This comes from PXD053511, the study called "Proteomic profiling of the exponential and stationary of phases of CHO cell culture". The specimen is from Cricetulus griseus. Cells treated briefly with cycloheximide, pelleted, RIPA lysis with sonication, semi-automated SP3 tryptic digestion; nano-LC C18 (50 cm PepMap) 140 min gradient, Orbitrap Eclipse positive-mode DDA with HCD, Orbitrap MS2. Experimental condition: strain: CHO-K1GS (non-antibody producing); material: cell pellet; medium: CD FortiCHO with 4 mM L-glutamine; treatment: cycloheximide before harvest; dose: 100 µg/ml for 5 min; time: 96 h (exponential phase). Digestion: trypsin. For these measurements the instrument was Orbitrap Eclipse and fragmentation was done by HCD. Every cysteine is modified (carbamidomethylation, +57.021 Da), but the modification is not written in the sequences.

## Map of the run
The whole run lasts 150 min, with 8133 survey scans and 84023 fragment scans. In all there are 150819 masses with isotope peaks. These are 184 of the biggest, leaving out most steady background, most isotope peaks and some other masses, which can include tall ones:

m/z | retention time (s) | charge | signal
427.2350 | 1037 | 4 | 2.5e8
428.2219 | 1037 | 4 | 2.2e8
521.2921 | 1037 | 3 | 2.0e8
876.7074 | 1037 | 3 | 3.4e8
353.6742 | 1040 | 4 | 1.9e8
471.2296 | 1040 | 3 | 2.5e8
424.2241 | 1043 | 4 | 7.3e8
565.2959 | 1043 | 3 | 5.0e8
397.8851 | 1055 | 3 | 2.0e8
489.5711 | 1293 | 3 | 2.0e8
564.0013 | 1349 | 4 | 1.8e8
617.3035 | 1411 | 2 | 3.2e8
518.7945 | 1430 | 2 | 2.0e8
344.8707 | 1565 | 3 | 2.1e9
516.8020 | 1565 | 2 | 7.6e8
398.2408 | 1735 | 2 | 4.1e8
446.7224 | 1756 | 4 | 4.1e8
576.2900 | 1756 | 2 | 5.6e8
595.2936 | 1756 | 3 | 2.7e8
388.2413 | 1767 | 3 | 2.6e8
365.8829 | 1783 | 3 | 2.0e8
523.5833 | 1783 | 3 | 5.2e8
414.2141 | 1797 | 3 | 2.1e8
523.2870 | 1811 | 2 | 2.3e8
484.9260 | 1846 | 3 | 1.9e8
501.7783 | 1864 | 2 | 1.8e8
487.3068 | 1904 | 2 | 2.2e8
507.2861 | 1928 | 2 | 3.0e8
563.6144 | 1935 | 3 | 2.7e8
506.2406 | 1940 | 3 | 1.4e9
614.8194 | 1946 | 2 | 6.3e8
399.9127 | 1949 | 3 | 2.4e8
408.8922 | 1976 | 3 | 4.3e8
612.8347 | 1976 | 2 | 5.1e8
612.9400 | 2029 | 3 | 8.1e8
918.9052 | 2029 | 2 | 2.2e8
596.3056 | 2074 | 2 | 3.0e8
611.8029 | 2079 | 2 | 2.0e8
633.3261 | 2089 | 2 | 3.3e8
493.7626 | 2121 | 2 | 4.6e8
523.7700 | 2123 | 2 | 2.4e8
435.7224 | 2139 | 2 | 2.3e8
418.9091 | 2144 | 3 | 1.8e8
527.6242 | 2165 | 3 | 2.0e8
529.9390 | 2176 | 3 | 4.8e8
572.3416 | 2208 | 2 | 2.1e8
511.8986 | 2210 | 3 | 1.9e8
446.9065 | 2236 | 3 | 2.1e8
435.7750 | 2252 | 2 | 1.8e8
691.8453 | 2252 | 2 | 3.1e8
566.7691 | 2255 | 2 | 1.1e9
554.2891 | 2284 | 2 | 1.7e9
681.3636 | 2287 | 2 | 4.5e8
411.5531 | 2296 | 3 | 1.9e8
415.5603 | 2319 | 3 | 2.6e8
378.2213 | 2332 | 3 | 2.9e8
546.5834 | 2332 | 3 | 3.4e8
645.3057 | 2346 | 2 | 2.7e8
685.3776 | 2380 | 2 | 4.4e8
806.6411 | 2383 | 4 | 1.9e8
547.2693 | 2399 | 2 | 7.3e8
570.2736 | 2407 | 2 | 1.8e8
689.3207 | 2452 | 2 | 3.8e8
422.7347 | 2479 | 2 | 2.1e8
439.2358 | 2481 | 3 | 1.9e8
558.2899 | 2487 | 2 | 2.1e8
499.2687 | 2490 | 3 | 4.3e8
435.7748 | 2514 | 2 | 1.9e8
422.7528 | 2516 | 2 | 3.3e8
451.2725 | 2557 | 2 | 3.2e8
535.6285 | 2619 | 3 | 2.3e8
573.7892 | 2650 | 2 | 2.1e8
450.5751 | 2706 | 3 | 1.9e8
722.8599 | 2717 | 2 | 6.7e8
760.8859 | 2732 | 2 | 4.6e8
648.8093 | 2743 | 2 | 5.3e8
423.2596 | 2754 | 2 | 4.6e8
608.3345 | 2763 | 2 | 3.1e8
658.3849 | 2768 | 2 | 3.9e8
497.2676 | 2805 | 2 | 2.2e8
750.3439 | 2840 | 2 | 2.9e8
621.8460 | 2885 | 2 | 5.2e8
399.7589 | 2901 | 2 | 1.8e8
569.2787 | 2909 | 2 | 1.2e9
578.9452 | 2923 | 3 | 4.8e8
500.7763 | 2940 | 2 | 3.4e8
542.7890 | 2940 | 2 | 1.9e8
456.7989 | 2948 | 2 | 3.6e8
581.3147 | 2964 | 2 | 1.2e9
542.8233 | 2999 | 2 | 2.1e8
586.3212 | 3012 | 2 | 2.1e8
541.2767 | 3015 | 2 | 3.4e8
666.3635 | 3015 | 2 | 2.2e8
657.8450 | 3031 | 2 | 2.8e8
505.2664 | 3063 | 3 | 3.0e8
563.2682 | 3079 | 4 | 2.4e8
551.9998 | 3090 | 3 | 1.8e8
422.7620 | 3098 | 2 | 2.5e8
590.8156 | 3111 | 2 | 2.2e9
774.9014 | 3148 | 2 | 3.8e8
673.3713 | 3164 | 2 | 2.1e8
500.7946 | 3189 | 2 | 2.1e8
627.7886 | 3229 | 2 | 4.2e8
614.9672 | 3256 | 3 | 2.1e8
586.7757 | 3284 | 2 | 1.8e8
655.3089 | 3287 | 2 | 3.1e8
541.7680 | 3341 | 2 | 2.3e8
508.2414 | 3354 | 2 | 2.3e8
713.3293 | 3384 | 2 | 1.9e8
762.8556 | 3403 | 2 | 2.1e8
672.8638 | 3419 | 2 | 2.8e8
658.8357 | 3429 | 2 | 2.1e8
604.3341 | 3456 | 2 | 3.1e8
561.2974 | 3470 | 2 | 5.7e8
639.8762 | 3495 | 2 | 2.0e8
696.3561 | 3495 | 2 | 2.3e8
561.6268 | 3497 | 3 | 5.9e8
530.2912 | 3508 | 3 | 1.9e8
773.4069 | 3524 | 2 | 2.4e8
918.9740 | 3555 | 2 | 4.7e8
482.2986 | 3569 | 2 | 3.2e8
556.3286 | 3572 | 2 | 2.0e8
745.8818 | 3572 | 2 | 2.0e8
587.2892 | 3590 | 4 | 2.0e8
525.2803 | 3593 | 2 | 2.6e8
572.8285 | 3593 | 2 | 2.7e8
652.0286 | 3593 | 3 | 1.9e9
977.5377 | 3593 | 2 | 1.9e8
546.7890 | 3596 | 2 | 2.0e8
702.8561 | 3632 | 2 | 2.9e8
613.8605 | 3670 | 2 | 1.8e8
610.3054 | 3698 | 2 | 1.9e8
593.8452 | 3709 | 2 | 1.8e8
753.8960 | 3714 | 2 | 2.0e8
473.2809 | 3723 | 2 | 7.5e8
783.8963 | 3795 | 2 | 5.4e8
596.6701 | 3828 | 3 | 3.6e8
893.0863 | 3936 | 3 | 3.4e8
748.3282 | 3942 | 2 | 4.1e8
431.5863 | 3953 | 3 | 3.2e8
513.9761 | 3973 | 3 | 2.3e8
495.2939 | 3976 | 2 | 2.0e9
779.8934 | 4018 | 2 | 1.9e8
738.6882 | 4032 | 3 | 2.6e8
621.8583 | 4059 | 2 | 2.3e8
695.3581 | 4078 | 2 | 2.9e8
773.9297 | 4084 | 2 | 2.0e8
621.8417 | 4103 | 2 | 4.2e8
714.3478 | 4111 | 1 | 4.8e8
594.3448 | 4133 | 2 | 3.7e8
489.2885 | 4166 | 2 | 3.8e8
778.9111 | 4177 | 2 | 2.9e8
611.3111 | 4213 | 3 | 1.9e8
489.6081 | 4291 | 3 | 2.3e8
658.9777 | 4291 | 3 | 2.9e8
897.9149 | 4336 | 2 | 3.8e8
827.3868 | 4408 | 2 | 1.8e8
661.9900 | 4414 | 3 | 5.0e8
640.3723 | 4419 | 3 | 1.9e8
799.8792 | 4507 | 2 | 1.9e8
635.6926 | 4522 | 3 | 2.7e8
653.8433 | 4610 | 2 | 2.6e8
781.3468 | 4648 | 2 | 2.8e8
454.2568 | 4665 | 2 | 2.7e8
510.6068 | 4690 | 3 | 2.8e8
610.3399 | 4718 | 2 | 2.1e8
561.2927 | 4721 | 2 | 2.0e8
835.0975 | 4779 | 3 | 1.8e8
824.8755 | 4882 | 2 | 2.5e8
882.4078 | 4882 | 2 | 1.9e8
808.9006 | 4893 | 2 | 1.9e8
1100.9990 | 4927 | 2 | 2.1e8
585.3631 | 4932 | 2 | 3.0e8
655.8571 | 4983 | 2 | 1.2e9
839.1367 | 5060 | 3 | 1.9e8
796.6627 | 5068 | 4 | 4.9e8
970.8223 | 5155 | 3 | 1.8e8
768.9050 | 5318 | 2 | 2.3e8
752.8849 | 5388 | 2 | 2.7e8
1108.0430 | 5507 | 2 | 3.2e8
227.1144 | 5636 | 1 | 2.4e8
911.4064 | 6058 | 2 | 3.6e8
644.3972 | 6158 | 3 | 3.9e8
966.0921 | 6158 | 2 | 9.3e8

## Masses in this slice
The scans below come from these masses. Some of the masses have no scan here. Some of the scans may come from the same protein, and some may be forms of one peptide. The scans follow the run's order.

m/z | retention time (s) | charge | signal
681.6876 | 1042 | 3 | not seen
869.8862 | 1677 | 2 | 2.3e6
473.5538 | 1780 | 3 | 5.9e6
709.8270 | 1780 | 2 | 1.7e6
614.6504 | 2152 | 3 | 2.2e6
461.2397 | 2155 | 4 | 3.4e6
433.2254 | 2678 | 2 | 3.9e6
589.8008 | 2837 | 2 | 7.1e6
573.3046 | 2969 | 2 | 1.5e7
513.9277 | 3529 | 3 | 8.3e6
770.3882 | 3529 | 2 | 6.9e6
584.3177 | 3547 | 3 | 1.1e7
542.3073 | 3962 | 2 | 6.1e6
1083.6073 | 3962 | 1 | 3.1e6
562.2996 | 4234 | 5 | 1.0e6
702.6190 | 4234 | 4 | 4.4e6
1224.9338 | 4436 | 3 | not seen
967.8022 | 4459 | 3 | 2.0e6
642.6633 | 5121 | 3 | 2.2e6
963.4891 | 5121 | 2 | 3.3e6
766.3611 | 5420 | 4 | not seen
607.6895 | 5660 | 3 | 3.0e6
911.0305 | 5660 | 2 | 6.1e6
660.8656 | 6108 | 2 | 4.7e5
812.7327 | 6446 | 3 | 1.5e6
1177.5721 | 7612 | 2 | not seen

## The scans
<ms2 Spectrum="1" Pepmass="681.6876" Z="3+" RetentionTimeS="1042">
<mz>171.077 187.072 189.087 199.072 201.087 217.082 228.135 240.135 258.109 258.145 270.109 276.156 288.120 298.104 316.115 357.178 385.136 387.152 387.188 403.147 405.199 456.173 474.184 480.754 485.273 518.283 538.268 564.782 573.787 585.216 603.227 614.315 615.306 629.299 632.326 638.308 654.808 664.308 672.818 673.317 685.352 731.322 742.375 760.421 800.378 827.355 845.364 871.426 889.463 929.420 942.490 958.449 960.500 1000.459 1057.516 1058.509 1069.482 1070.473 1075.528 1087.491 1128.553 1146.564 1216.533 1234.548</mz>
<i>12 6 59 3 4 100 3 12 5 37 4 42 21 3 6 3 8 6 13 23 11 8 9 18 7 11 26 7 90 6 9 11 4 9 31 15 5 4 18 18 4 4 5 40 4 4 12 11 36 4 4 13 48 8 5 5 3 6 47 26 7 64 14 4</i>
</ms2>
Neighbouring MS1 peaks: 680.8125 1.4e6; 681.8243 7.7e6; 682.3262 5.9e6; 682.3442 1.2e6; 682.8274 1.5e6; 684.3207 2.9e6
Candidate sequences: none found

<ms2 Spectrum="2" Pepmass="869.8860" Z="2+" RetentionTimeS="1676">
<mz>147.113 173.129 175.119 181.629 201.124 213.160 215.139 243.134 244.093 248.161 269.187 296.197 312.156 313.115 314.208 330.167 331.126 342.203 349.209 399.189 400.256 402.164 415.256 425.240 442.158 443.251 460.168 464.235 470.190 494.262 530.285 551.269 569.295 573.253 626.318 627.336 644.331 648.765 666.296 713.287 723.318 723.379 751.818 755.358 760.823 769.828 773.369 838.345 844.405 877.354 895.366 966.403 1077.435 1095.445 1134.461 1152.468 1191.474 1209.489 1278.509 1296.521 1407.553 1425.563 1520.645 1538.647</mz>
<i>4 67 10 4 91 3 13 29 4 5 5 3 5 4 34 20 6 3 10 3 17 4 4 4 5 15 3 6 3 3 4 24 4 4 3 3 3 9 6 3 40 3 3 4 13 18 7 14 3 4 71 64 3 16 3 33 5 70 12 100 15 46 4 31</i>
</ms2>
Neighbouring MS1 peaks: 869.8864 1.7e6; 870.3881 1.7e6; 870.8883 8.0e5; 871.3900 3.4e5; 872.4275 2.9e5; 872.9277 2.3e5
Candidate sequences:
1. TVLESGGEAGDGDSDTTK, 99%
From: H/ACA ribonucleoprotein complex subunit DKC1 (Dkc1, G3HV92)
Labelled peaks: y14 = 1296.521 | b2 = 201.124 | y9 = 895.366 | y13 = 1209.489 | a2 = 173.129 | y10 = 966.403 | y15 = 1425.563 | y7 = 723.318 | b3 = 314.208 | y12 = 1152.468 | y16 = 1538.647 | internal-LE = 243.134 | y5 = 551.269 | internal-LES = 330.167 | y16 2+ = 769.828 | y11 = 1095.445 | b4 = 443.251 | y15-H2O = 1407.553 | y8 = 838.345 | internal-LE-CO = 215.139 | y16-H2O 2+ = 760.823 | y14-H2O = 1278.509 | y3 = 349.209 | y14 2+ = 648.765 | b8 = 773.369 | y6 = 666.296 | internal-ESGG = 331.126 | y4 = 464.235 | internal-LES-H2O = 312.156 | y13-H2O = 1191.474 | y2 = 248.161 | b8-H2O = 755.358 | b4-H2O = 425.240 | b5 = 530.285 | y1 = 147.113 | y16-H2O = 1520.645 | a4 = 415.256 | y9-H2O = 877.354 | b6-H2O = 569.295 | internal-GGE = 244.093 | internal-VLE = 342.203 | y15 2+ = 713.287 | y11-H2O = 1077.435 | b7 = 644.331 | b7-H2O = 626.318 | b3-H2O = 296.197 | internal-VL = 213.160 | y12-H2O = 1134.461 | b9 = 844.405

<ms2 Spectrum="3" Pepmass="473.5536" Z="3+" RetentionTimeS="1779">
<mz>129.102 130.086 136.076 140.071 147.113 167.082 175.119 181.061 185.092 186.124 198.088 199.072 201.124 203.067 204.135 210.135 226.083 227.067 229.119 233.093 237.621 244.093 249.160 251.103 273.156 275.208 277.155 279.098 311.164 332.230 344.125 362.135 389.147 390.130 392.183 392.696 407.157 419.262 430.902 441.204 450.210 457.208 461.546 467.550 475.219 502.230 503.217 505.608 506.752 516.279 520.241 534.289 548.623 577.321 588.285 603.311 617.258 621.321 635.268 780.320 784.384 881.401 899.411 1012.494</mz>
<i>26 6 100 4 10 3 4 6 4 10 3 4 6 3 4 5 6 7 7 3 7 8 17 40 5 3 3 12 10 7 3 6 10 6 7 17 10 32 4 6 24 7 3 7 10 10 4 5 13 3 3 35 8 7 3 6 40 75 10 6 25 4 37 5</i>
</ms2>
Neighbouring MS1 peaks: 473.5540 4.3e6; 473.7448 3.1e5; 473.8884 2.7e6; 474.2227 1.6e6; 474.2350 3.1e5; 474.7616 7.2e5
Candidate sequences:
1. QDYIDYSDSGKK, 99%
From: H/ACA ribonucleoprotein complex subunit DKC1 (Dkc1, G3HV92)
Labelled peaks: immonium Y = 136.076 | y6 = 621.321 | internal-YS = 251.103 | b5-H2O = 617.258 | y8 = 899.411 | y5 = 534.289 | y4 = 419.262 | y1-H2O = 129.102 | y7 = 784.384 | y8 2+ = 450.210 | internal-YI-CO = 249.160 | y7 2+ = 392.696 | y9 2+ = 506.752 | internal-DY = 279.098 | y6 2+ = 311.164 | b4-H2O = 502.230 | internal-GK = 186.124 | b5 = 635.268 | b3 = 407.157 | y1 = 147.113 | b3-H2O = 389.147 | b2 = 244.093 | p-H2O 3+ = 467.550 | internal-DYI = 392.183 | y3 = 332.230 | internal-ID = 229.119 | b2-NH3 = 227.067 | y6-H2O = 603.311 | b2-H2O = 226.083 | b3-NH3 = 390.130 | y1-NH3 = 130.086 | internal-ID-CO = 201.124 | b6-H2O = 780.320 | y8-H2O 2+ = 441.204 | y4 2+ = 210.135 | internal-SGK = 273.156 | y9 = 1012.494 | y8-H2O = 881.401 | b4-NH3 = 503.217 | y2 = 275.208 | internal-YS-H2O = 233.093 | y5-H2O = 516.279 | internal-YI = 277.155 | internal-SD = 203.067 | y10 2+ = 588.285 | b4 = 520.241

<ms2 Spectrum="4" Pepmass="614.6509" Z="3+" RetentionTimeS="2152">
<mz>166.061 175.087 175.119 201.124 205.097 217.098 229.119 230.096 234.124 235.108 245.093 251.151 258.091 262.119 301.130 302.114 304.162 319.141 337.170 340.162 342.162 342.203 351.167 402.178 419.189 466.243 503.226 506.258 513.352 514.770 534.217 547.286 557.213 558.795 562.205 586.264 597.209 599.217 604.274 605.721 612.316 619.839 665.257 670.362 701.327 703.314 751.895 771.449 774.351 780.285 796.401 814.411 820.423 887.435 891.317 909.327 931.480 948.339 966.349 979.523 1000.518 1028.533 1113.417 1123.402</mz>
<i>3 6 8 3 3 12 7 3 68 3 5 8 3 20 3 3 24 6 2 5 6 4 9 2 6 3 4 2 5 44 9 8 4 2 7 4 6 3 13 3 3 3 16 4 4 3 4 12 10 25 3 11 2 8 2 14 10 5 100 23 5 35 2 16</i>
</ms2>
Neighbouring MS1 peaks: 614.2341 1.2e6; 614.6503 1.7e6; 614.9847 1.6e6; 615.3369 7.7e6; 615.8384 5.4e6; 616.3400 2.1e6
Candidate sequences:
1. TTHYTPIPCGSNPLKR, 99%
From: H/ACA ribonucleoprotein complex subunit DKC1 (Dkc1, G3HV92)
Labelled peaks: y9 2+ = 514.770 | y9 = 1028.533 | b5 = 604.274 | y7 = 771.449 | b7 = 814.411 | y8 = 931.480 | b6 2+ = 351.167 | y1 = 175.119 | y14 3+ = 547.286 | b6-H2O 2+ = 342.162 | b3 = 340.162 | y4 = 513.352 | b4 = 503.226 | b6 = 701.327 | y12 2+ = 670.362 | y13 2+ = 751.895 | b5-H2O = 586.264 | y11 2+ = 619.839 | y8 2+ = 466.243 | b7-H2O = 796.401 | y9-NH3 2+ = 506.258 | internal-THY = 402.178 | y14 2+ = 820.423
Probable co-eluting peptide: NFGEDMDDER, charge 2, m/z 614.23; its peaks: b2 = 262.119 | y2 = 304.162 | b3 = 319.141 | y3 = 419.189 | y4 = 534.217 | y5 = 665.257 | y6 = 780.285 | y7 = 909.327 | y8 = 966.349 | y9 = 1113.417

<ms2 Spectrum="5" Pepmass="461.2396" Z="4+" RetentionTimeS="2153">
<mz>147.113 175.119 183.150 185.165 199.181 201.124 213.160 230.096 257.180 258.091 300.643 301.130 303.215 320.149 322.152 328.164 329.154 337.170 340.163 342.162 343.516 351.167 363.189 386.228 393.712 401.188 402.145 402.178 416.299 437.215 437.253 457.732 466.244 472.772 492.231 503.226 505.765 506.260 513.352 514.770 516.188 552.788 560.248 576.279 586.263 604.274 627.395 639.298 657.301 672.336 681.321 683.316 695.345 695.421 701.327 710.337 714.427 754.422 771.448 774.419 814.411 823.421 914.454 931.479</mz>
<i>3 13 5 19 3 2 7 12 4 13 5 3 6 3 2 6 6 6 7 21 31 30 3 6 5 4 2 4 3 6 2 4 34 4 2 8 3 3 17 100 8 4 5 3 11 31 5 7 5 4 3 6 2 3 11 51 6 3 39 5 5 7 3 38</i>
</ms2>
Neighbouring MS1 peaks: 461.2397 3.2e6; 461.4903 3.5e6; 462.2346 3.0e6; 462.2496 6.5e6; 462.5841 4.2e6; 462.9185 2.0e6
The same neutral mass as scan 4, in a different charge state and at about the same time. The peaks in common include that scan's b6 2+, b7, y1, y4, y7, y8, y8 2+ and y9 2+.
Candidate sequences:
1. TTHYTPIPCGSNPLKR, 99%
From: H/ACA ribonucleoprotein complex subunit DKC1 (Dkc1, G3HV92)
Labelled peaks: y9 2+ = 514.770 | y7 = 771.448 | y8 = 931.479 | y8 2+ = 466.244 | y9 3+ = 343.516 | b5 = 604.274 | b6 2+ = 351.167 | b6-H2O 2+ = 342.162 | y4 = 513.352 | y1 = 175.119 | internal-PC = 258.091 | internal-PC-CO = 230.096 | b5-H2O = 586.263 | b6 = 701.327 | b4 = 503.226 | internal-PCGSN = 516.188 | b3 = 340.163 | y2 = 303.215 | y6 = 714.427 | b6-H2O = 683.316 | y7 2+ = 386.228 | y5 = 627.395 | b7 = 814.411 | y8-NH3 2+ = 457.732 | y4 2+ = 257.180 | internal-THY = 402.178 | y9-NH3 2+ = 506.260 | y3 = 416.299 | y8-NH3 = 914.454 | internal-HY = 301.130 | y9-H2O 2+ = 505.765 | y7-NH3 = 754.422 | a5 = 576.279 | b3-H2O = 322.152 | internal-PCGS = 402.145

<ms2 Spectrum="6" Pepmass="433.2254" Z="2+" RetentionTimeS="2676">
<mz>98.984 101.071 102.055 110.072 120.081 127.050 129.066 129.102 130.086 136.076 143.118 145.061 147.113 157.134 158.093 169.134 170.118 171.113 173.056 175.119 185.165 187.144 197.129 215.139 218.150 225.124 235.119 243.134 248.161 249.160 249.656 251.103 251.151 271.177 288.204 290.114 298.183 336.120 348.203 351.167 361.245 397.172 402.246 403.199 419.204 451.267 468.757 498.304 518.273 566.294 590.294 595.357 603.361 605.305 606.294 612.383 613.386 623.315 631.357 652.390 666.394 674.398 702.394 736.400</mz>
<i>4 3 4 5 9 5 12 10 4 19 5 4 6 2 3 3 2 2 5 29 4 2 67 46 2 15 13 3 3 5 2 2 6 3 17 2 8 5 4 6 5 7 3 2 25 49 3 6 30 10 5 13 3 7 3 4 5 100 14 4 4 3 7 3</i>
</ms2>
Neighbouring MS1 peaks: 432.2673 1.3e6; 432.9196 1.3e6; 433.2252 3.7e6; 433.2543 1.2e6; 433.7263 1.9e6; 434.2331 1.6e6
Candidate sequences:
1. EIGDYIR, 99%
From: H/ACA ribonucleoprotein complex subunit DKC1 (Dkc1, G3HV92)
Labelled peaks: y5 = 623.315 | y3 = 451.267 | a2 = 215.139 | y1 = 175.119 | immonium Y = 136.076 | y2 = 288.204 | b2-H2O = 225.124 | y4 = 566.294 | y5-H2O = 605.305 | b4-H2O = 397.172 | internal-GDY = 336.120 | internal-GD = 173.056 | internal-IG-CO = 143.118 | a1 = 102.055 | internal-GD-CO = 145.061 | y2-NH3 = 271.177 | y5-NH3 = 606.294 | y1-NH3 = 158.093 | b2 = 243.134 | y6 = 736.400 | internal-IG = 171.113
Probable co-eluting peptide: RFDVLAPHLTK, charge 3, m/z 432.92; its peaks: y1 = 147.113 | y2 = 248.161 | y3 = 361.245 | b3 = 419.204 | y4 = 498.304 | b4 = 518.273 | y5 = 595.357 | b5 = 631.357 | y6 = 666.394 | b6 = 702.394

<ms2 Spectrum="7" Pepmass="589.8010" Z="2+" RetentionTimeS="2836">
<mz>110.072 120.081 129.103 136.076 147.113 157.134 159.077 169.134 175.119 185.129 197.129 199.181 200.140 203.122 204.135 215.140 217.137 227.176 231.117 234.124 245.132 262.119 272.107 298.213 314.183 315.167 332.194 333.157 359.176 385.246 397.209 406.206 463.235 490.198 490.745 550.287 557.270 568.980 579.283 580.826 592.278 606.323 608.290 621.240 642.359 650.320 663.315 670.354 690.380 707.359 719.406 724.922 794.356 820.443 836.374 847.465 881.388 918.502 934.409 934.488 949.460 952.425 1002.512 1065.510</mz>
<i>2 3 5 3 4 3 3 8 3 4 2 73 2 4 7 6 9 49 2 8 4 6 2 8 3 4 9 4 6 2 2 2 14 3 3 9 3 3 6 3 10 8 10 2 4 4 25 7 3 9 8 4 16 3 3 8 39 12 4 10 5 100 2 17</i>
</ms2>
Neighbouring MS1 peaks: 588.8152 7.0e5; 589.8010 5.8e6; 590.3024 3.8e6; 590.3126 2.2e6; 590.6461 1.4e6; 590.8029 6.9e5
Candidate sequences:
1. ILASMAEMQGK, 99%
From: Protein unc-84-like B (Sun2, G3I2J5)
Labelled peaks: y9 = 952.425 | a2 = 199.181 | b2 = 227.176 | y8 = 881.388 | y6 = 663.315 | y10 = 1065.510 | y7 = 794.356 | y4 = 463.235 | y5 = 592.278 | y3 = 332.194 | b3 = 298.213 | y2 = 204.135 | y1-H2O = 129.103 | y3-NH3 = 315.167 | y9-H2O = 934.409 | internal-LA = 185.129 | y1 = 147.113 | y3-H2O = 314.183 | internal-AS = 159.077 | internal-LA-CO = 157.134 | b4 = 385.246

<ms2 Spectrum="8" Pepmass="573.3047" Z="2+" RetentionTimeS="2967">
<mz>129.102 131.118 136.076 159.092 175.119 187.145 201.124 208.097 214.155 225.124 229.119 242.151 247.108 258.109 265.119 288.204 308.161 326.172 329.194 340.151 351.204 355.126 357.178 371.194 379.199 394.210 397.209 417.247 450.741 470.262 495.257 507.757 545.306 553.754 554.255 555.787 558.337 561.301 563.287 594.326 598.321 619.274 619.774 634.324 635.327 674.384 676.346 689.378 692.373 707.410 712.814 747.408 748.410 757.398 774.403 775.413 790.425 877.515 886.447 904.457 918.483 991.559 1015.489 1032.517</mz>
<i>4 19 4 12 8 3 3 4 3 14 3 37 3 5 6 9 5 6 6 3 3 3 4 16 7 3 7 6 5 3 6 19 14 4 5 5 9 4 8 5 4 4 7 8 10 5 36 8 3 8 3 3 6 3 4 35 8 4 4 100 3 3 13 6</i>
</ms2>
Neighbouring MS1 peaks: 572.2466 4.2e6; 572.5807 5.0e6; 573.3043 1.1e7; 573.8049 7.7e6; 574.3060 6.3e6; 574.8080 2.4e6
Candidate sequences:
1. LQEVMQELR, 99%
From: Coronin (Coro1b, G3I3Z5)
Labelled peaks: y7 = 904.457 | b2 = 242.151 | y5 = 676.346 | y6 = 775.413 | y8-H2O 2+ = 507.757 | b3 = 371.194 | b2-NH3 = 225.124 | y4 = 545.306 | y8-NH3 = 1015.489 | y2 = 288.204 | y1 = 175.119 | y3 = 417.247 | y8 = 1032.517 | internal-QE = 258.109 | y7-H2O = 886.447 | internal-QEV = 357.178 | y6-H2O = 757.398 | internal-EV-CO = 201.124 | internal-EV = 229.119 | a2 = 214.155 | b4 = 470.262
Probable co-eluting peptide: GPNGLLVYQGK, charge 2, m/z 573.32; its peaks: y4 = 495.257 | y5 = 594.326 | y6 = 707.410 | y8 = 877.515 | y9 = 991.559

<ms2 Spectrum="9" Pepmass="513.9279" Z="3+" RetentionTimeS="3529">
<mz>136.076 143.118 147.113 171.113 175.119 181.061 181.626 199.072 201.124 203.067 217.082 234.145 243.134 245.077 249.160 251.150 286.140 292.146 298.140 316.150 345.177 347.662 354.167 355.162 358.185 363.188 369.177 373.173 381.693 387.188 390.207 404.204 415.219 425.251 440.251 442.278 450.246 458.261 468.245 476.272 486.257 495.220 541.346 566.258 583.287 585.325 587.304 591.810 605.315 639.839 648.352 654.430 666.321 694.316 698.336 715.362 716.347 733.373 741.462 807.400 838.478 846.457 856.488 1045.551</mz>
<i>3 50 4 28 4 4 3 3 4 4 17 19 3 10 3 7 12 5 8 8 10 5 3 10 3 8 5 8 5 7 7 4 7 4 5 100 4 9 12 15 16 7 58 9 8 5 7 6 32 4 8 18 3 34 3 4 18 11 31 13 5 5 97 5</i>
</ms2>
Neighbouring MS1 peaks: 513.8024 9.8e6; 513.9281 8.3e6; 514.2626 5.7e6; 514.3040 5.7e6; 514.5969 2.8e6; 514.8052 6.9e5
Candidate sequences:
1. DELHAQLQELESK, 99%
From: Protein unc-84-like B (Sun2, G3I2J5)
Labelled peaks: b6 = 694.316 | y5 = 605.315 | y2 = 234.145 | y6-NH3 = 716.347 | a2 = 217.082 | y4 = 476.272 | b7 = 807.400 | y6 = 733.373 | y3-H2O = 345.177 | b2 = 245.077 | y4-H2O = 458.261 | b5 = 566.258 | y11 2+ = 648.352 | y3 = 363.188 | y5-H2O = 587.304 | y7-NH3 2+ = 415.219 | b4 = 495.220 | y10 2+ = 591.810 | y7 = 846.457 | b6 2+ = 347.662 | y9 = 1045.551 | internal-LHAQ = 450.246 | y1 = 147.113 | b7 2+ = 404.204 | y11-NH3 2+ = 639.839 | y6-H2O = 715.362 | y6-H2O 2+ = 358.185 | a6 = 666.321
Probable co-eluting peptide: AVDSLVPIGR, charge 2, m/z 513.80; its peaks: b2 = 171.113 | y1 = 175.119 | b3 = 286.140 | b4 = 373.173 | y4 = 442.278 | b5 = 486.257 | y5 = 541.346 | b6 = 585.325 | y6 = 654.430 | y7 = 741.462 | y8 = 856.488

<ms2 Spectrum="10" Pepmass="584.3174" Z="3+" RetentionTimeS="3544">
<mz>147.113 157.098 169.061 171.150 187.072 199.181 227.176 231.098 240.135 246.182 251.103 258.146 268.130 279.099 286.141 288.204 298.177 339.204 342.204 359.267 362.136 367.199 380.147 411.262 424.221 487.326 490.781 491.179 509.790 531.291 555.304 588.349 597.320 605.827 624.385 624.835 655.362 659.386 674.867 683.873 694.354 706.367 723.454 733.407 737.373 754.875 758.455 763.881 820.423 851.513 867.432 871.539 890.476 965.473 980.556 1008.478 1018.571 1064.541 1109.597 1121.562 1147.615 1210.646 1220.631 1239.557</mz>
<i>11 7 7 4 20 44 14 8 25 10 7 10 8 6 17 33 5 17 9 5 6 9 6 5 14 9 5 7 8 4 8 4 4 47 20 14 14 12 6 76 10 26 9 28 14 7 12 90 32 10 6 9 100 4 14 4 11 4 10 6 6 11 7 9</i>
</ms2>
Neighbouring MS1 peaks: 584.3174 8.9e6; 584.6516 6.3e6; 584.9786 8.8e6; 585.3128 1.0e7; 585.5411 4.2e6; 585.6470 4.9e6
Candidate sequences:
1. EGVVGVTEEQVHQIVK, 99%
From: Protein unc-84-like B (Sun2, G3I2J5)
Labelled peaks: y12 2+ = 683.873 | y10 2+ = 605.827 | y13 2+ = 733.407 | b2 = 187.072 | y5 = 624.385 | b3 = 286.141 | y11 2+ = 655.362 | y8 = 980.556 | b5-H2O = 424.221 | y10 = 1210.646 | y1 = 147.113 | a3 = 258.146 | y2 = 246.182 | y7 = 851.513 | y9 = 1109.597 | y6 = 723.454 | b4-H2O = 367.199 | y4 = 487.326 | b3-H2O = 268.130 | y9 2+ = 555.304 | b2-H2O = 169.061 | y12-H2O 2+ = 674.867 | y3 = 359.267 | y8 2+ = 490.781 | y10-NH3 2+ = 597.320
Probable co-eluting peptide: LLDYTEKPVYQDLR, charge 3, m/z 584.98; its peaks: b2 = 227.176 | y2 = 288.204 | b3 = 342.204 | y4 = 531.291 | y5 = 694.354 | y7 = 890.476 | y8 = 1018.571 | y9 = 1147.615

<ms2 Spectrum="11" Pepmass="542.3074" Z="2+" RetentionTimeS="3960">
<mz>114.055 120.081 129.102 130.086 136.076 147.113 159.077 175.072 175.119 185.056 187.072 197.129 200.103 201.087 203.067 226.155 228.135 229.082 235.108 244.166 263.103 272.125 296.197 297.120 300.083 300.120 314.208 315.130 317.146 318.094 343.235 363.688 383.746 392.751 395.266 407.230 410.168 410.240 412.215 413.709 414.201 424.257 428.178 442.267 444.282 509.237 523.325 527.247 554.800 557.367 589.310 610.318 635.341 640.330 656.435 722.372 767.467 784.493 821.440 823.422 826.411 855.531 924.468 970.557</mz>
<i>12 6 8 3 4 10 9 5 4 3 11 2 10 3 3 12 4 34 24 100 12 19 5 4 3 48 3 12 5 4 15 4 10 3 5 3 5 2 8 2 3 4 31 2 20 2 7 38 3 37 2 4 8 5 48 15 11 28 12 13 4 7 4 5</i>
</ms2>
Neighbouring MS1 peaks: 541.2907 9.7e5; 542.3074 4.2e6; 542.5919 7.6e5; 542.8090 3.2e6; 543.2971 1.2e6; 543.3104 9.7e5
Candidate sequences:
1. (+42.01)-ADAQVITVPK, 99%
From: H/ACA ribonucleoprotein complex subunit DKC1 (Dkc1, G3HV92)
Labelled peaks: y2 = 244.166 | b3 = 300.120 | y6 = 656.435 | b5 = 527.247 | y5 = 557.367 | b2 = 229.082 | b4 = 428.178 | y7 = 784.493 | y4 = 444.282 | a3 = 272.125 | y3 = 343.235 | b8-NH3 = 823.422 | b1 = 114.055 | internal-DAQ = 315.130 | y2-H2O = 226.155 | internal-DA = 187.072 | y7-NH3 = 767.467 | y1 = 147.113 | y7-H2O 2+ = 383.746 | internal-AQ = 200.103 | internal-DA-CO = 159.077 | y1-H2O = 129.102 | y8 = 855.531 | internal-VIT-H2O = 296.197 | y9 = 970.557 | b6 = 640.330 | b4-H2O = 410.168 | internal-QV = 228.135 | internal-VIT = 314.208 | internal-DAQV = 414.201 | a2 = 201.087 | y1-NH3 = 130.086 | y7 2+ = 392.751 | internal-VP = 197.129 | internal-QVIT = 442.267 | b5-H2O = 509.237

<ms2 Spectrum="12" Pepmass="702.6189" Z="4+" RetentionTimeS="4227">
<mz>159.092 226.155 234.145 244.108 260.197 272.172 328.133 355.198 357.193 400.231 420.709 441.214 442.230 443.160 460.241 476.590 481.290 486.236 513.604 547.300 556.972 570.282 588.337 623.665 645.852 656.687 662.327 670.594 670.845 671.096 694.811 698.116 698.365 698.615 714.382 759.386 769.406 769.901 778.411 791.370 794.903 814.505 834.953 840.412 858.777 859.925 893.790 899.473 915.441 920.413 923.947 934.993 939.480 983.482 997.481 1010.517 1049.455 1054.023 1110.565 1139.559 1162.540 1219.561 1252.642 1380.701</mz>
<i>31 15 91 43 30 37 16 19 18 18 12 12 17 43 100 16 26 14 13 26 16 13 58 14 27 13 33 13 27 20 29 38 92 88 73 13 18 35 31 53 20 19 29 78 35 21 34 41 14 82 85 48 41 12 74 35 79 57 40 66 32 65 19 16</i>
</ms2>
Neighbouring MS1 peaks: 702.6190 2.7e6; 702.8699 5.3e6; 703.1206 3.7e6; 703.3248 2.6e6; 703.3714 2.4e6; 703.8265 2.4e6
Candidate sequences:
1. KPLQEEDVAEIQHAEEFLIKPESK, 99%
From: H/ACA ribonucleoprotein complex subunit DKC1 (Dkc1, G3HV92)
Labelled peaks: y4 = 460.241 | p-NH3 4+ = 698.365 | y2 = 234.145 | p-NH3 4+ iso1 = 698.615 | b16 2+ = 923.947 | b7 = 840.412 | b17 2+ = 997.481 | y12 2+ = 714.382 | b10 = 1139.559 | y5 = 588.337 | b18 2+ = 1054.023 | y16 2+ = 934.993 | b8 = 939.480 | y15 2+ = 899.473 | b19 2+ = 1110.565 | p-H2O 4+ = 698.116 | y7 3+ = 272.172 | b22 3+ = 858.777 | b9 = 1010.517 | y13-NH3 2+ = 769.901 | y23 3+ = 893.790 | y13 2+ = 778.411 | y14 2+ = 834.953 | y23 4+ iso1 = 670.845 | y11 2+ = 645.852 | y8 2+ = 481.290 | y23 4+ iso2 = 671.096 | b14 2+ = 794.903 | b11 = 1252.642 | y7 = 814.505 | internal-KPE = 355.198 | y13-H2O 2+ = 769.406 | y4-H2O = 442.230 | b12 = 1380.701 | y14 3+ = 556.972 | y12 3+ = 476.590 | b2 = 226.155 | y16 3+ = 623.665 | b16-NH3 2+ = 915.441 | b13 2+ = 759.386 | b10 2+ = 570.282 | y23 4+ = 670.594 | y17 3+ = 656.687 | b7 2+ = 420.709
Probable co-eluting peptide: WGLEEEDFQPR, charge 2, m/z 703.33; its peaks: b2 = 244.108 | b3 = 357.193 | y3 = 400.231 | b4 = 486.236 | y4 = 547.300 | y5 = 662.327 | y6 = 791.370 | y7 = 920.413 | y8 = 1049.455 | y9 = 1162.540 | y10 = 1219.561

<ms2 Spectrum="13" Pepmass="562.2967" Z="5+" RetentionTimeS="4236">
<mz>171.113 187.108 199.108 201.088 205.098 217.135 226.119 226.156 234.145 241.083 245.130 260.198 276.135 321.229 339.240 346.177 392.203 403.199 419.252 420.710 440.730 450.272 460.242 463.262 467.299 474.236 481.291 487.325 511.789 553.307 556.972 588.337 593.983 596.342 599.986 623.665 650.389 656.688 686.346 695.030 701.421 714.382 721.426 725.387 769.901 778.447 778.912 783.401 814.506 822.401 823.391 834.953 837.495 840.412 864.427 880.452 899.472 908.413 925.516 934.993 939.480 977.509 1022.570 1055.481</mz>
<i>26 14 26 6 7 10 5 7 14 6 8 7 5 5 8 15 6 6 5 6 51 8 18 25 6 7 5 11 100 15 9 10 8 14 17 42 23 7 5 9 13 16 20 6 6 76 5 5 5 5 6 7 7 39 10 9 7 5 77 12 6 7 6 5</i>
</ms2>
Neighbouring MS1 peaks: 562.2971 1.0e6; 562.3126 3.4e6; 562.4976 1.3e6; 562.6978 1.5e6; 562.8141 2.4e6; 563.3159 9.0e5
The same neutral mass as scan 12, in a different charge state and at about the same time. The peaks in common include that scan's y8 2+, y12 2+, y14 2+, y14 3+, y15 2+, y16 2+, y16 3+ and y17 3+.
Candidate sequences:
1. KPLQEEDVAEIQHAEEFLIKPESK, 99%
From: H/ACA ribonucleoprotein complex subunit DKC1 (Dkc1, G3HV92)
Labelled peaks: y16 3+ = 623.665 | b7 = 840.412 | y4 = 460.242 | y15 3+ = 599.986 | y12 2+ = 714.382 | y2 = 234.145 | b5 = 596.342 | y6 = 701.421 | y16 2+ = 934.993 | y5 = 588.337 | y14 3+ = 556.972 | y18 3+ = 695.030 | b3 = 339.240 | b4-NH3 = 450.272 | y17 3+ = 656.688 | y15 2+ = 899.472 | y14 2+ = 834.953 | b2 = 226.156 | b8 = 939.480 | b7-NH3 = 823.391 | y13-NH3 2+ = 769.901 | b7 2+ = 420.710 | b4 = 467.299 | b6 = 725.387 | b3-H2O = 321.229 | y7 = 814.506 | y8 2+ = 481.291 | b7-H2O = 822.401
Probable co-eluting peptide: TPFGAYGGLLK, charge 2, m/z 562.31; its peaks: b2 = 199.108 | y2 = 260.198 | b3 = 346.177 | b4 = 403.199 | b5 = 474.236 | y5 = 487.325 | y6 = 650.389 | y7 = 721.426 | y8 = 778.447 | b9 = 864.427 | y9 = 925.516 | b10 = 977.509 | y10 = 1022.570

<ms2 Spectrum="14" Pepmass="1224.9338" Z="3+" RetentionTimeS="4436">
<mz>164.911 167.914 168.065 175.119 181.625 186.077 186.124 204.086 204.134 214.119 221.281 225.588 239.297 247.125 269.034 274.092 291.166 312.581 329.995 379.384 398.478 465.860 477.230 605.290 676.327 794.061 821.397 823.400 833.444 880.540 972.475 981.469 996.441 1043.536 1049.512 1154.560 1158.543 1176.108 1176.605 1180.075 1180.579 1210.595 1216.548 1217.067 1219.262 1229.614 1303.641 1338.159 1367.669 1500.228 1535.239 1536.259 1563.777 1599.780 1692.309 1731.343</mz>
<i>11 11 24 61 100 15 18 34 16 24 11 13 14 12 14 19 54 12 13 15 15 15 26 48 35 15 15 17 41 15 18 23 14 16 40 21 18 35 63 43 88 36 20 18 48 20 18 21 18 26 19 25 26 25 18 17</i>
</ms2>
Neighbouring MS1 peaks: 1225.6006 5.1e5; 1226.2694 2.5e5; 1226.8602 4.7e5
Candidate sequences:
1. NVLSDSRPASSSRPGASTATTISDVFSGTFAGAGESGK, 90%
From: Coronin (Coro1b, G3I3Z5)
Labelled peaks: b24 2+ iso1 = 1180.579 | y3 = 291.166 | y7 = 605.290 | p-NH3 3+ = 1219.262 | b24 2+ = 1180.075 | y8 = 676.327 | y5 = 477.230 | b2 = 214.119 | y11 = 981.469 | b27-NH3 2+ = 1338.159 | b25 2+ = 1229.614 | a2 = 186.124 | y25 2+ = 1158.543 | y9 = 823.400 | y2 = 204.134

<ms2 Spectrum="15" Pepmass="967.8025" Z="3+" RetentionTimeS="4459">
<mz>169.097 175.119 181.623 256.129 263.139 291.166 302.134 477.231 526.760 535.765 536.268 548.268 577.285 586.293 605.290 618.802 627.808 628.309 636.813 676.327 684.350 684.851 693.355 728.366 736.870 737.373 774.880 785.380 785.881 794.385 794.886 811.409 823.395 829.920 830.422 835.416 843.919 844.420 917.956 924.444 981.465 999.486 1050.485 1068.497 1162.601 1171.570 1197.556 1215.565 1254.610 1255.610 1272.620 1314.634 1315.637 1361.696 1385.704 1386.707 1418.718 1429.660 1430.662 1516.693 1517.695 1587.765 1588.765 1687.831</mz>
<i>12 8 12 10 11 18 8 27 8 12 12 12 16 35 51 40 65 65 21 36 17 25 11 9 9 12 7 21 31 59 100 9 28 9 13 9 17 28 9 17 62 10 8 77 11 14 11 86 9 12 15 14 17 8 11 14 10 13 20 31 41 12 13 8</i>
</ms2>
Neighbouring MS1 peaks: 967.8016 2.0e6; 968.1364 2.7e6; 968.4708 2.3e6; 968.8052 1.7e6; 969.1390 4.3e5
Relative to scan 14, the neutral mass is about 771.39 Da lighter. The peaks in common include that scan's y3, y5, y7, y8, y9 and y11. Shifted by that mass, divided by the ion's charge: scan 14's b24 2+ to 794.385 (b17 2+ here), b25 2+ to 843.919 (b18 2+ here).
Candidate sequences:
1. PASSSRPGASTATTISDVFSGTFAGAGESGK, 99%
From: Coronin (Coro1b, G3I3Z5)
Labelled peaks: b17 2+ iso1 = 794.886 | y13 = 1215.565 | y12 = 1068.497 | b14-H2O 2+ iso1 = 628.309 | b14-H2O 2+ = 627.808 | y11 = 981.465 | b17 2+ = 794.385 | y7 = 605.290 | y16 iso1 = 1517.695 | y8 = 676.327 | b6 = 586.293 | b17-H2O 2+ iso1 = 785.881 | y16 = 1516.693 | b18 2+ iso1 = 844.420 | y9 = 823.395 | y5 = 477.231 | b15-H2O 2+ iso1 = 684.851 | b17-H2O 2+ = 785.380 | b14 2+ = 636.813 | y15 iso1 = 1430.662 | y3 = 291.166 | y14 iso1 = 1315.637 | b18 2+ = 843.919 | y10 = 924.444 | b15-H2O 2+ = 684.350 | b13-H2O 2+ = 577.285 | b14 = 1272.620 | b13 = 1171.570 | b15 iso1 = 1386.707 | y14 = 1314.634 | b17 iso1 = 1588.765 | y15 = 1429.660 | b14-H2O iso1 = 1255.610 | b12 2+ iso1 = 536.268 | b17 = 1587.765 | b16 2+ iso1 = 737.373 | b2 = 169.097 | b12 2+ = 535.765 | y6 = 548.268 | b15 = 1385.704 | b15 2+ = 693.355 | y13-H2O = 1197.556 | b11 = 999.486 | b3 = 256.129 | b14-H2O = 1254.610 | b9 = 811.409 | b16 2+ = 736.870 | internal-SDV = 302.134 | y12-H2O = 1050.485 | b12-H2O 2+ = 526.760

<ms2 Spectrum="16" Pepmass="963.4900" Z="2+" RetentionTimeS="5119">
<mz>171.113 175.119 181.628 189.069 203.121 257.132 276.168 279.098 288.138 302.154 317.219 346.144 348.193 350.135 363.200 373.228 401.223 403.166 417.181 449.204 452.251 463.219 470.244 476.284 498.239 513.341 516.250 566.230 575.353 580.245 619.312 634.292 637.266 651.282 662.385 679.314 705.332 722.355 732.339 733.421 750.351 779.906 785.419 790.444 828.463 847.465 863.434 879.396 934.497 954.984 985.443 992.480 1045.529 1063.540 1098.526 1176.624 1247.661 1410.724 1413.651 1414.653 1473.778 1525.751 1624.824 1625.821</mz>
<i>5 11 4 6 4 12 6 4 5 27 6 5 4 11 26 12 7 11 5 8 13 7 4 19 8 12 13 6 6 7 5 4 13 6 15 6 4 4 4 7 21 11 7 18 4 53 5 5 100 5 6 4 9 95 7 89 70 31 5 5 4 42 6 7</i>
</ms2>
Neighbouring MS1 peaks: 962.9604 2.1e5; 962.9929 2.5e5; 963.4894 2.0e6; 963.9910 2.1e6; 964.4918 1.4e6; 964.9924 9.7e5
Candidate sequences:
1. IGMVDYALESGGASVISTR, 99%
From: Protein unc-84-like B (Sun2, G3I2J5)
Labelled peaks: y10 = 934.497 | y11 = 1063.540 | y12 = 1176.624 | y13 = 1247.661 | y9 = 847.465 | y15 = 1525.751 | y14 = 1410.724 | b3 = 302.154 | y3 = 363.200 | b7 = 750.351 | y4 = 476.284 | y8 = 790.444 | y6 = 662.385 | b5 = 516.250 | a4 = 373.228 | internal-GMVD = 403.166 | y1 = 175.119 | internal-DYA = 350.135 | y11-H2O = 1045.529 | b5-H2O = 498.239 | internal-VDYA = 449.204 | internal-DYAL = 463.219 | y7 = 733.421 | y16 iso1 = 1625.821 | b4 = 401.223 | b6 = 679.314 | y5 = 575.353 | y16 = 1624.824 | internal-GM = 189.069 | y2 = 276.168 | internal-MVD = 346.144 | internal-GMV = 288.138 | b8 = 863.434 | b2 = 171.113 | a7 = 722.355 | b9 = 992.480 | internal-DY = 279.098 | b7-H2O = 732.339 | internal-YAL = 348.193

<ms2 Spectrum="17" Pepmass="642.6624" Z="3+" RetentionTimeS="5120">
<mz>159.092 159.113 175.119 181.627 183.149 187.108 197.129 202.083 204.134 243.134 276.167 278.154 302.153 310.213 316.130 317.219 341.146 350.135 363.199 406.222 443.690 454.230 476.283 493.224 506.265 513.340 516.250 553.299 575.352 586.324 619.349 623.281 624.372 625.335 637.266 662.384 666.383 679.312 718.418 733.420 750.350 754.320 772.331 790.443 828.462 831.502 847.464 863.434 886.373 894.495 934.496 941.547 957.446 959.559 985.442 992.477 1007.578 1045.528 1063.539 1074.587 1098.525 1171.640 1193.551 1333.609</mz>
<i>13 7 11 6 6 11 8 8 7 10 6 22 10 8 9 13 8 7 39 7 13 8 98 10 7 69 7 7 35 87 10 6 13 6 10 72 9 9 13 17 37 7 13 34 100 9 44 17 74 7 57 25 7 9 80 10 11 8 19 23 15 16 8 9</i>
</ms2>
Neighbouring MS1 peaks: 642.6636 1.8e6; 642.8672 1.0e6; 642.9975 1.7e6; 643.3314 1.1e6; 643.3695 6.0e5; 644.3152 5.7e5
The same neutral mass as scan 16, at another charge and at about the same time. The peaks in common include scan 16's y4, y5, y6, y7, y8, y9, y10 and y11.
Candidate sequences:
1. IGMVDYALESGGASVISTR, 99%
From: Protein unc-84-like B (Sun2, G3I2J5)
Labelled peaks: y4 = 476.283 | y6 = 662.384 | y10 = 934.496 | y9 = 847.464 | y3 = 363.199 | b7 = 750.350 | y5 = 575.352 | y8 = 790.443 | y11 = 1063.539 | b8 = 863.434 | y7 = 733.420 | y1 = 175.119 | internal-SV = 187.108 | b3 = 302.153 | internal-LE = 243.134 | b9 = 992.477 | b6 = 679.312 | b14-H2O = 1333.609 | y11-H2O = 1045.528 | b12 = 1193.551 | internal-SGG = 202.083 | b5 = 516.250 | internal-SV-CO = 159.113 | internal-DYA = 350.135 | y2 = 276.167
Probable co-eluting peptide: IPDQLVILDMK, charge 2, m/z 642.87; its peaks: y2 = 278.154 | b4 = 454.230 | y4 = 506.265 | y5 = 619.349 | b6 = 666.383 | y6 = 718.418 | y7 = 831.502 | y8 = 959.559 | b9 = 1007.578 | y9 = 1074.587 | y10 = 1171.640

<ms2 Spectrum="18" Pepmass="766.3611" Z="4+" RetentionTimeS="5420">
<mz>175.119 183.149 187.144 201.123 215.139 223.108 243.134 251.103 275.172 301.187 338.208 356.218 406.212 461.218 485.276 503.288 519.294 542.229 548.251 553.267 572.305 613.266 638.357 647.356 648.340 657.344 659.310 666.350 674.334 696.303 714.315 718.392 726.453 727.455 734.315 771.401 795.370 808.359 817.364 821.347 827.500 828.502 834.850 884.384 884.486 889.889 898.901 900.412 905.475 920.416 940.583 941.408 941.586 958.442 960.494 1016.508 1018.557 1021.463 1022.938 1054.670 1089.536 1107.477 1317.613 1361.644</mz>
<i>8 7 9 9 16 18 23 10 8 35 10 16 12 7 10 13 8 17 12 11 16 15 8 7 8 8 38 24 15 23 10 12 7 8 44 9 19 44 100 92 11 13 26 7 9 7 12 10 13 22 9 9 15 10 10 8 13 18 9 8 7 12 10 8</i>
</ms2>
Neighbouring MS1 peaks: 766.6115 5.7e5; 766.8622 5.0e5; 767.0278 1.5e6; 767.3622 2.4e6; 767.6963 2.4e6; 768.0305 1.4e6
Candidate sequences:
1. LDTLHPDLIYNVSWNHN(+0.98)GSLFCSACK, 35%
2. LDTLHPDLIYNVSWN(+0.98)HNGSLFCSACK, 10%
3. another sequence or form, 55%
The site of the modification is ambiguous.
From: Coronin (Coro1b, G3I3Z5), if the peptide is right
Labelled peaks (first sequence): y14 2+ = 834.850 | b8 = 905.475 | b9 = 1018.557 | y17 2+ = 1022.938 | y16 2+ = 941.408 | a2 = 201.123 | b11 2+ = 648.340 | y15 2+ = 884.384

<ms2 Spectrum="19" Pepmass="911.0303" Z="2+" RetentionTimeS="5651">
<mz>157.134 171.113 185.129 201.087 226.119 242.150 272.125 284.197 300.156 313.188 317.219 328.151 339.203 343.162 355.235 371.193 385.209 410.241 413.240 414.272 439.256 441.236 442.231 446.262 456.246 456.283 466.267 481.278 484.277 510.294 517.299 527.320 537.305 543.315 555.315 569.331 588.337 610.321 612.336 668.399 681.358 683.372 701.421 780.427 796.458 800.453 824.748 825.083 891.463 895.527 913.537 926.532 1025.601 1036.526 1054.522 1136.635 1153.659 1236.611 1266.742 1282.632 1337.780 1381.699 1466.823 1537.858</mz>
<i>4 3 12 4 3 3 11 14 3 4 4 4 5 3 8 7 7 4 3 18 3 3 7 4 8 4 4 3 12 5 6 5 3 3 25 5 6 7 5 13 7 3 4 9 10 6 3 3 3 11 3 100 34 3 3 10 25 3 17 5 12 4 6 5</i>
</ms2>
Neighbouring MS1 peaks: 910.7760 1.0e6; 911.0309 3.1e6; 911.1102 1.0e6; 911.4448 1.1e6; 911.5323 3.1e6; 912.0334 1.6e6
Candidate sequences:
1. ALVAEALQVPQLAAEAVK, 99%
From: H/ACA ribonucleoprotein complex subunit DKC1 (Dkc1, G3HV92)
Labelled peaks: y9 = 926.532 | y10 = 1025.601 | y11 = 1153.659 | b6 = 555.315 | y12 = 1266.742 | b3 = 284.197 | b7 = 668.399 | y13 = 1337.780 | b5 = 484.277 | b2 = 185.129 | b9 = 895.527 | internal-AEA = 272.125 | b8 = 796.458 | y11-NH3 = 1136.635 | b4 = 355.235 | internal-AEAL = 385.209 | internal-EALQ = 442.231 | internal-VAEA = 371.193 | internal-PQLAAE = 610.321 | y5 = 517.299 | y14 = 1466.823 | y6 = 588.337 | a6 = 527.320 | internal-PQL = 339.203 | y15 = 1537.858 | a2 = 157.134 | y4 = 446.262 | y3 = 317.219 | internal-AE = 201.087 | a5 = 456.283 | internal-ALQ = 313.188 | b5-H2O = 466.267 | internal-PQLA = 410.241 | y7 = 701.421 | internal-VA = 171.113 | internal-VAE = 300.156 | internal-LVAE = 413.240 | internal-AAEA = 343.162 | internal-PQ = 226.119 | internal-LQ = 242.150 | internal-PQLAA = 481.278 | b6-H2O = 537.305

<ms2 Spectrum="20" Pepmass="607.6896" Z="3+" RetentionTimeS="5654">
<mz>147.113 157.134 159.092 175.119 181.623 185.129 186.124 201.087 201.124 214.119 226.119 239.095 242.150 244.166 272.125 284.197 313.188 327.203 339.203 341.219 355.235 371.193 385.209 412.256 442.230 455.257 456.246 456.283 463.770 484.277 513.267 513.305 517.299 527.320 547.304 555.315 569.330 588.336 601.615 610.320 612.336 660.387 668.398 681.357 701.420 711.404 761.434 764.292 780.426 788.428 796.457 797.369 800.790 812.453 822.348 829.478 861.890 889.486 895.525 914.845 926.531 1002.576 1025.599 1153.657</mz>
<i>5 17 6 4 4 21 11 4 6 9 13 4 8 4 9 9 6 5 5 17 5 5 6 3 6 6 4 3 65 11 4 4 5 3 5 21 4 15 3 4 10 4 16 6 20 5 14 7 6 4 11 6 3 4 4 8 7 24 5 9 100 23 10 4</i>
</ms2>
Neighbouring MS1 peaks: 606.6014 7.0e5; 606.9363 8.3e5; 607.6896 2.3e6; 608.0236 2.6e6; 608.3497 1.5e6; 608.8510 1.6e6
Same neutral mass as scan 19, in a different charge state and at about the same time. The peaks in common include scan 19's b8, b9, y5, y6, y7, y9, y10 and y11.
Candidate sequences:
1. ALVAEALQVPQLAAEAVK, 99%
From: H/ACA ribonucleoprotein complex subunit DKC1 (Dkc1, G3HV92)
Labelled peaks: y9 = 926.531 | y9 2+ = 463.770 | b6 = 555.315 | b2 = 185.129 | y7 = 701.420 | internal-LQV = 341.219 | a2 = 157.134 | b7 = 668.398 | y6 = 588.336 | internal-PQ = 226.119 | b8 = 796.457 | b5 = 484.277 | y10 = 1025.599 | internal-AEA = 272.125 | b3 = 284.197 | y8 = 829.478 | internal-LQ = 242.150 | internal-AEAL = 385.209 | y9-NH3 2+ = 455.257 | internal-EALQ = 442.230 | internal-ALQ = 313.188 | y5 = 517.299 | b9 = 895.525 | internal-PQL = 339.203 | internal-VAEA = 371.193 | b4 = 355.235 | y1 = 147.113 | y11 = 1153.657 | internal-PQLAAE = 610.320 | y10 2+ = 513.305 | internal-AE = 201.087 | y13-H2O 2+ = 660.387 | y8-NH3 = 812.453 | internal-ALQV = 412.256 | a6 = 527.320 | a5 = 456.283
Probable co-eluting peptide: NVLQTLLQMR, charge 2, m/z 608.35; its peaks: y1 = 175.119 | b2 = 214.119 | b3 = 327.203 | y4 = 547.304 | y6 = 761.434 | y8 = 1002.576

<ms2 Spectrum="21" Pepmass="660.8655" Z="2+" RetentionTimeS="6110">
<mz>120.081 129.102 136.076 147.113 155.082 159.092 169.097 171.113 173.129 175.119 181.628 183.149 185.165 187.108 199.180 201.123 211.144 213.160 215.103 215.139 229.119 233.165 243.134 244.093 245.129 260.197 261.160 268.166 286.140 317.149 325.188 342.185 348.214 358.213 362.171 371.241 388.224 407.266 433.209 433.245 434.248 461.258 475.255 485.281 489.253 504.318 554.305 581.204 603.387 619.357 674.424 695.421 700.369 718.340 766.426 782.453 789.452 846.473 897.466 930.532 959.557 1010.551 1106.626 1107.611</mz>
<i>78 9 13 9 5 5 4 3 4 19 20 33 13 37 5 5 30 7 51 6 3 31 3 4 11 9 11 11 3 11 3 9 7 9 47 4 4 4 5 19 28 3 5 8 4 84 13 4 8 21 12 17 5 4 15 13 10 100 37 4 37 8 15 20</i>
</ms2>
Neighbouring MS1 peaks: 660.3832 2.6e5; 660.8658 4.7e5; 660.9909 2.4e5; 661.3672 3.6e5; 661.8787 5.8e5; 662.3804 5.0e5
Candidate sequences:
1. DVFLGDAVPFIK, 99%
From: PDZ domain-containing protein 8 (Pdzd8, A0A8C2M990)
Labelled peaks: y8 = 846.473 | y4 = 504.318 | immonium F = 120.081 | b2 = 215.103 | b3 = 362.171 | y9 = 959.557 | a2 = 187.108 | internal-FL-CO = 233.165 | y10 = 1106.626 | y6 = 674.424 | internal-FL = 261.160 | internal-PF = 245.129 | internal-AVP = 268.166 | y7 = 789.452 | y1-H2O = 129.102 | y1 = 147.113 | internal-PFI = 358.213 | y2 = 260.197 | y5 = 603.387 | internal-FLGD = 433.209 | b4 = 475.255 | b7 = 718.340 | y3 = 407.266 | internal-GDA = 244.093 | internal-LG = 171.113 | internal-LGD = 286.140
Probable co-eluting peptide: VLPIMFPALYR, charge 2, m/z 660.38; its peaks: y1 = 175.119 | b2 = 213.160 | y5 = 619.357 | y6 = 766.426 | y7 = 897.466 | y8 = 1010.551

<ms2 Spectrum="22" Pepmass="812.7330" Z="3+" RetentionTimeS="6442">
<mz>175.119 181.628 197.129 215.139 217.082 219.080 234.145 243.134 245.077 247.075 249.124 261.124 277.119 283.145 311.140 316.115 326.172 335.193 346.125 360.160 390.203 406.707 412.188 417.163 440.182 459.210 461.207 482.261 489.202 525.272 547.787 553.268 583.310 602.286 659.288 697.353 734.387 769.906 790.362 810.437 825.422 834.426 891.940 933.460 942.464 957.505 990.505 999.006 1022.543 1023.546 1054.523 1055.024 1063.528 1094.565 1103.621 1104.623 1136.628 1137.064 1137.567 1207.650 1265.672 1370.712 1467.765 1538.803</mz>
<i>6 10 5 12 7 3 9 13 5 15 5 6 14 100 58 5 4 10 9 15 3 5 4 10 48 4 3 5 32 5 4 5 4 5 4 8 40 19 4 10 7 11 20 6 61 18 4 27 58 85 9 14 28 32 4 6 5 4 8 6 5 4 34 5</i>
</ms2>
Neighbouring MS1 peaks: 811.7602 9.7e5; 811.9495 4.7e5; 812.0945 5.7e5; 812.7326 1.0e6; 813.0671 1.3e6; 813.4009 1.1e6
Candidate sequences:
1. YFEITDEAPYIHFLNTFTSK, 99%
From: Coronin (Coro1b, G3I3Z5)
Labelled peaks: a2 = 283.145 | y16 2+ = 942.464 | b2 = 311.140 | b3 = 440.182 | y12 2+ = 734.387 | y12 = 1467.765 | y9 = 1094.565 | y18 2+ = 1063.528 | y17 2+ = 999.006 | y15 2+ = 891.940 | y13 2+ = 769.906 | y8 = 957.505 | internal-FE = 277.119 | y18-NH3 2+ = 1055.024 | internal-EI = 243.134 | internal-IT = 215.139 | y14 2+ = 834.426 | y3 = 335.193 | internal-TDEA = 417.163 | y7 = 810.437 | internal-TDE = 346.125 | y2 = 234.145 | y18-H2O 2+ = 1054.523 | y6 = 697.353 | y19 2+ iso1 = 1137.567 | internal-TD = 217.082 | y14-H2O 2+ = 825.422 | y10 = 1207.650 | y16-H2O 2+ = 933.460 | internal-PY = 261.124 | b4 = 553.268 | y4 = 482.261 | internal-TF = 249.124 | internal-DEA = 316.115 | internal-DE = 245.077 | a4 = 525.272 | y13 = 1538.803 | internal-IT-H2O = 197.129 | y9 2+ = 547.787 | y19 2+ = 1137.064 | a3 = 412.188 | internal-EITD = 459.210 | y5 = 583.310 | y11 = 1370.712 | internal-EAPY = 461.207 | internal-FEI = 390.203

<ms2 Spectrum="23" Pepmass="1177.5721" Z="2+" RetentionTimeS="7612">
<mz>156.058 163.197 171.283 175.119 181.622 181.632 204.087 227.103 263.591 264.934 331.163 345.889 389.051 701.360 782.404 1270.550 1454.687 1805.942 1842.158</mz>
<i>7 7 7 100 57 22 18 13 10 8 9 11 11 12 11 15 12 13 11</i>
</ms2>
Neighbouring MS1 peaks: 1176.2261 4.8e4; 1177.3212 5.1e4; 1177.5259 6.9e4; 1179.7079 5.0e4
Candidate sequences: no peptide assigned

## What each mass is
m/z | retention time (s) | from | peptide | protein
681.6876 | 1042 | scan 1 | unlabelled | -
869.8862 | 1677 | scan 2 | TVLESGGEAGDGDSDTTK | Dkc1
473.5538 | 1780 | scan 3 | QDYIDYSDSGKK | Dkc1
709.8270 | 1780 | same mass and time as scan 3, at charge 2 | QDYIDYSDSGKK | Dkc1
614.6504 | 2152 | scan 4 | TTHYTPIPCGSNPLKR | Dkc1
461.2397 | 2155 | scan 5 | TTHYTPIPCGSNPLKR | Dkc1
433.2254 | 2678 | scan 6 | EIGDYIR | Dkc1
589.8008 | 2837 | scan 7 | ILASMAEMQGK | Sun2
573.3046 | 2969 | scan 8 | LQEVMQELR | Coro1b
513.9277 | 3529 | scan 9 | DELHAQLQELESK | Sun2
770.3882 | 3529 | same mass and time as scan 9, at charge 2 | DELHAQLQELESK | Sun2
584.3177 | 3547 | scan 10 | EGVVGVTEEQVHQIVK | Sun2
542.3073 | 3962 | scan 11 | (+42.01)-ADAQVITVPK | Dkc1
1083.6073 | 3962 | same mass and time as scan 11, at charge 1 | (+42.01)-ADAQVITVPK | Dkc1
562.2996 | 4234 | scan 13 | KPLQEEDVAEIQHAEEFLIKPESK | Dkc1
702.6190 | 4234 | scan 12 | KPLQEEDVAEIQHAEEFLIKPESK | Dkc1
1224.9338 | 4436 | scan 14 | NVLSDSRPASSSRPGASTATTISDVFSGTFAGAGESGK | Coro1b
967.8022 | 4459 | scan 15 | PASSSRPGASTATTISDVFSGTFAGAGESGK | Coro1b
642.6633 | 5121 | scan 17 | IGMVDYALESGGASVISTR | Sun2
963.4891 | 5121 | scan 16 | IGMVDYALESGGASVISTR | Sun2
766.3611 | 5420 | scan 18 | LDTLHPDLIYNVSWNHN(+0.98)GSLFCSACK (only a guess) | Coro1b, if the peptide is right
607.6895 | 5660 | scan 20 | ALVAEALQVPQLAAEAVK | Dkc1
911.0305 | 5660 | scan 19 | ALVAEALQVPQLAAEAVK | Dkc1
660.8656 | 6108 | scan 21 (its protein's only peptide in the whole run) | DVFLGDAVPFIK | Pdzd8 (rests on one peptide)
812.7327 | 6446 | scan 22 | YFEITDEAPYIHFLNTFTSK | Coro1b
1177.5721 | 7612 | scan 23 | unlabelled | -

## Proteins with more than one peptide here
- Scans 2, 3, 4, 5, 6, 11, 12, 13, 19 and 20: 7 peptides of H/ACA ribonucleoprotein complex subunit DKC1 (Dkc1, G3HV92). These scans cover residues 2-11, 20-43, 66-88, 414-443 and 481-498 of its 513 residues.
- Scans 7, 9, 10, 16 and 17: 4 peptides of Protein unc-84-like B (Sun2, G3I2J5). These scans cover residues 492-515, 531-546 and 557-575 of its 730 residues.
- Scans 8, 14, 15 and 22: 4 peptides of Coronin (Coro1b, G3I3Z5). These scans cover residues 294-313 and 410-456 of its 484 residues. Scan 18 may belong here too.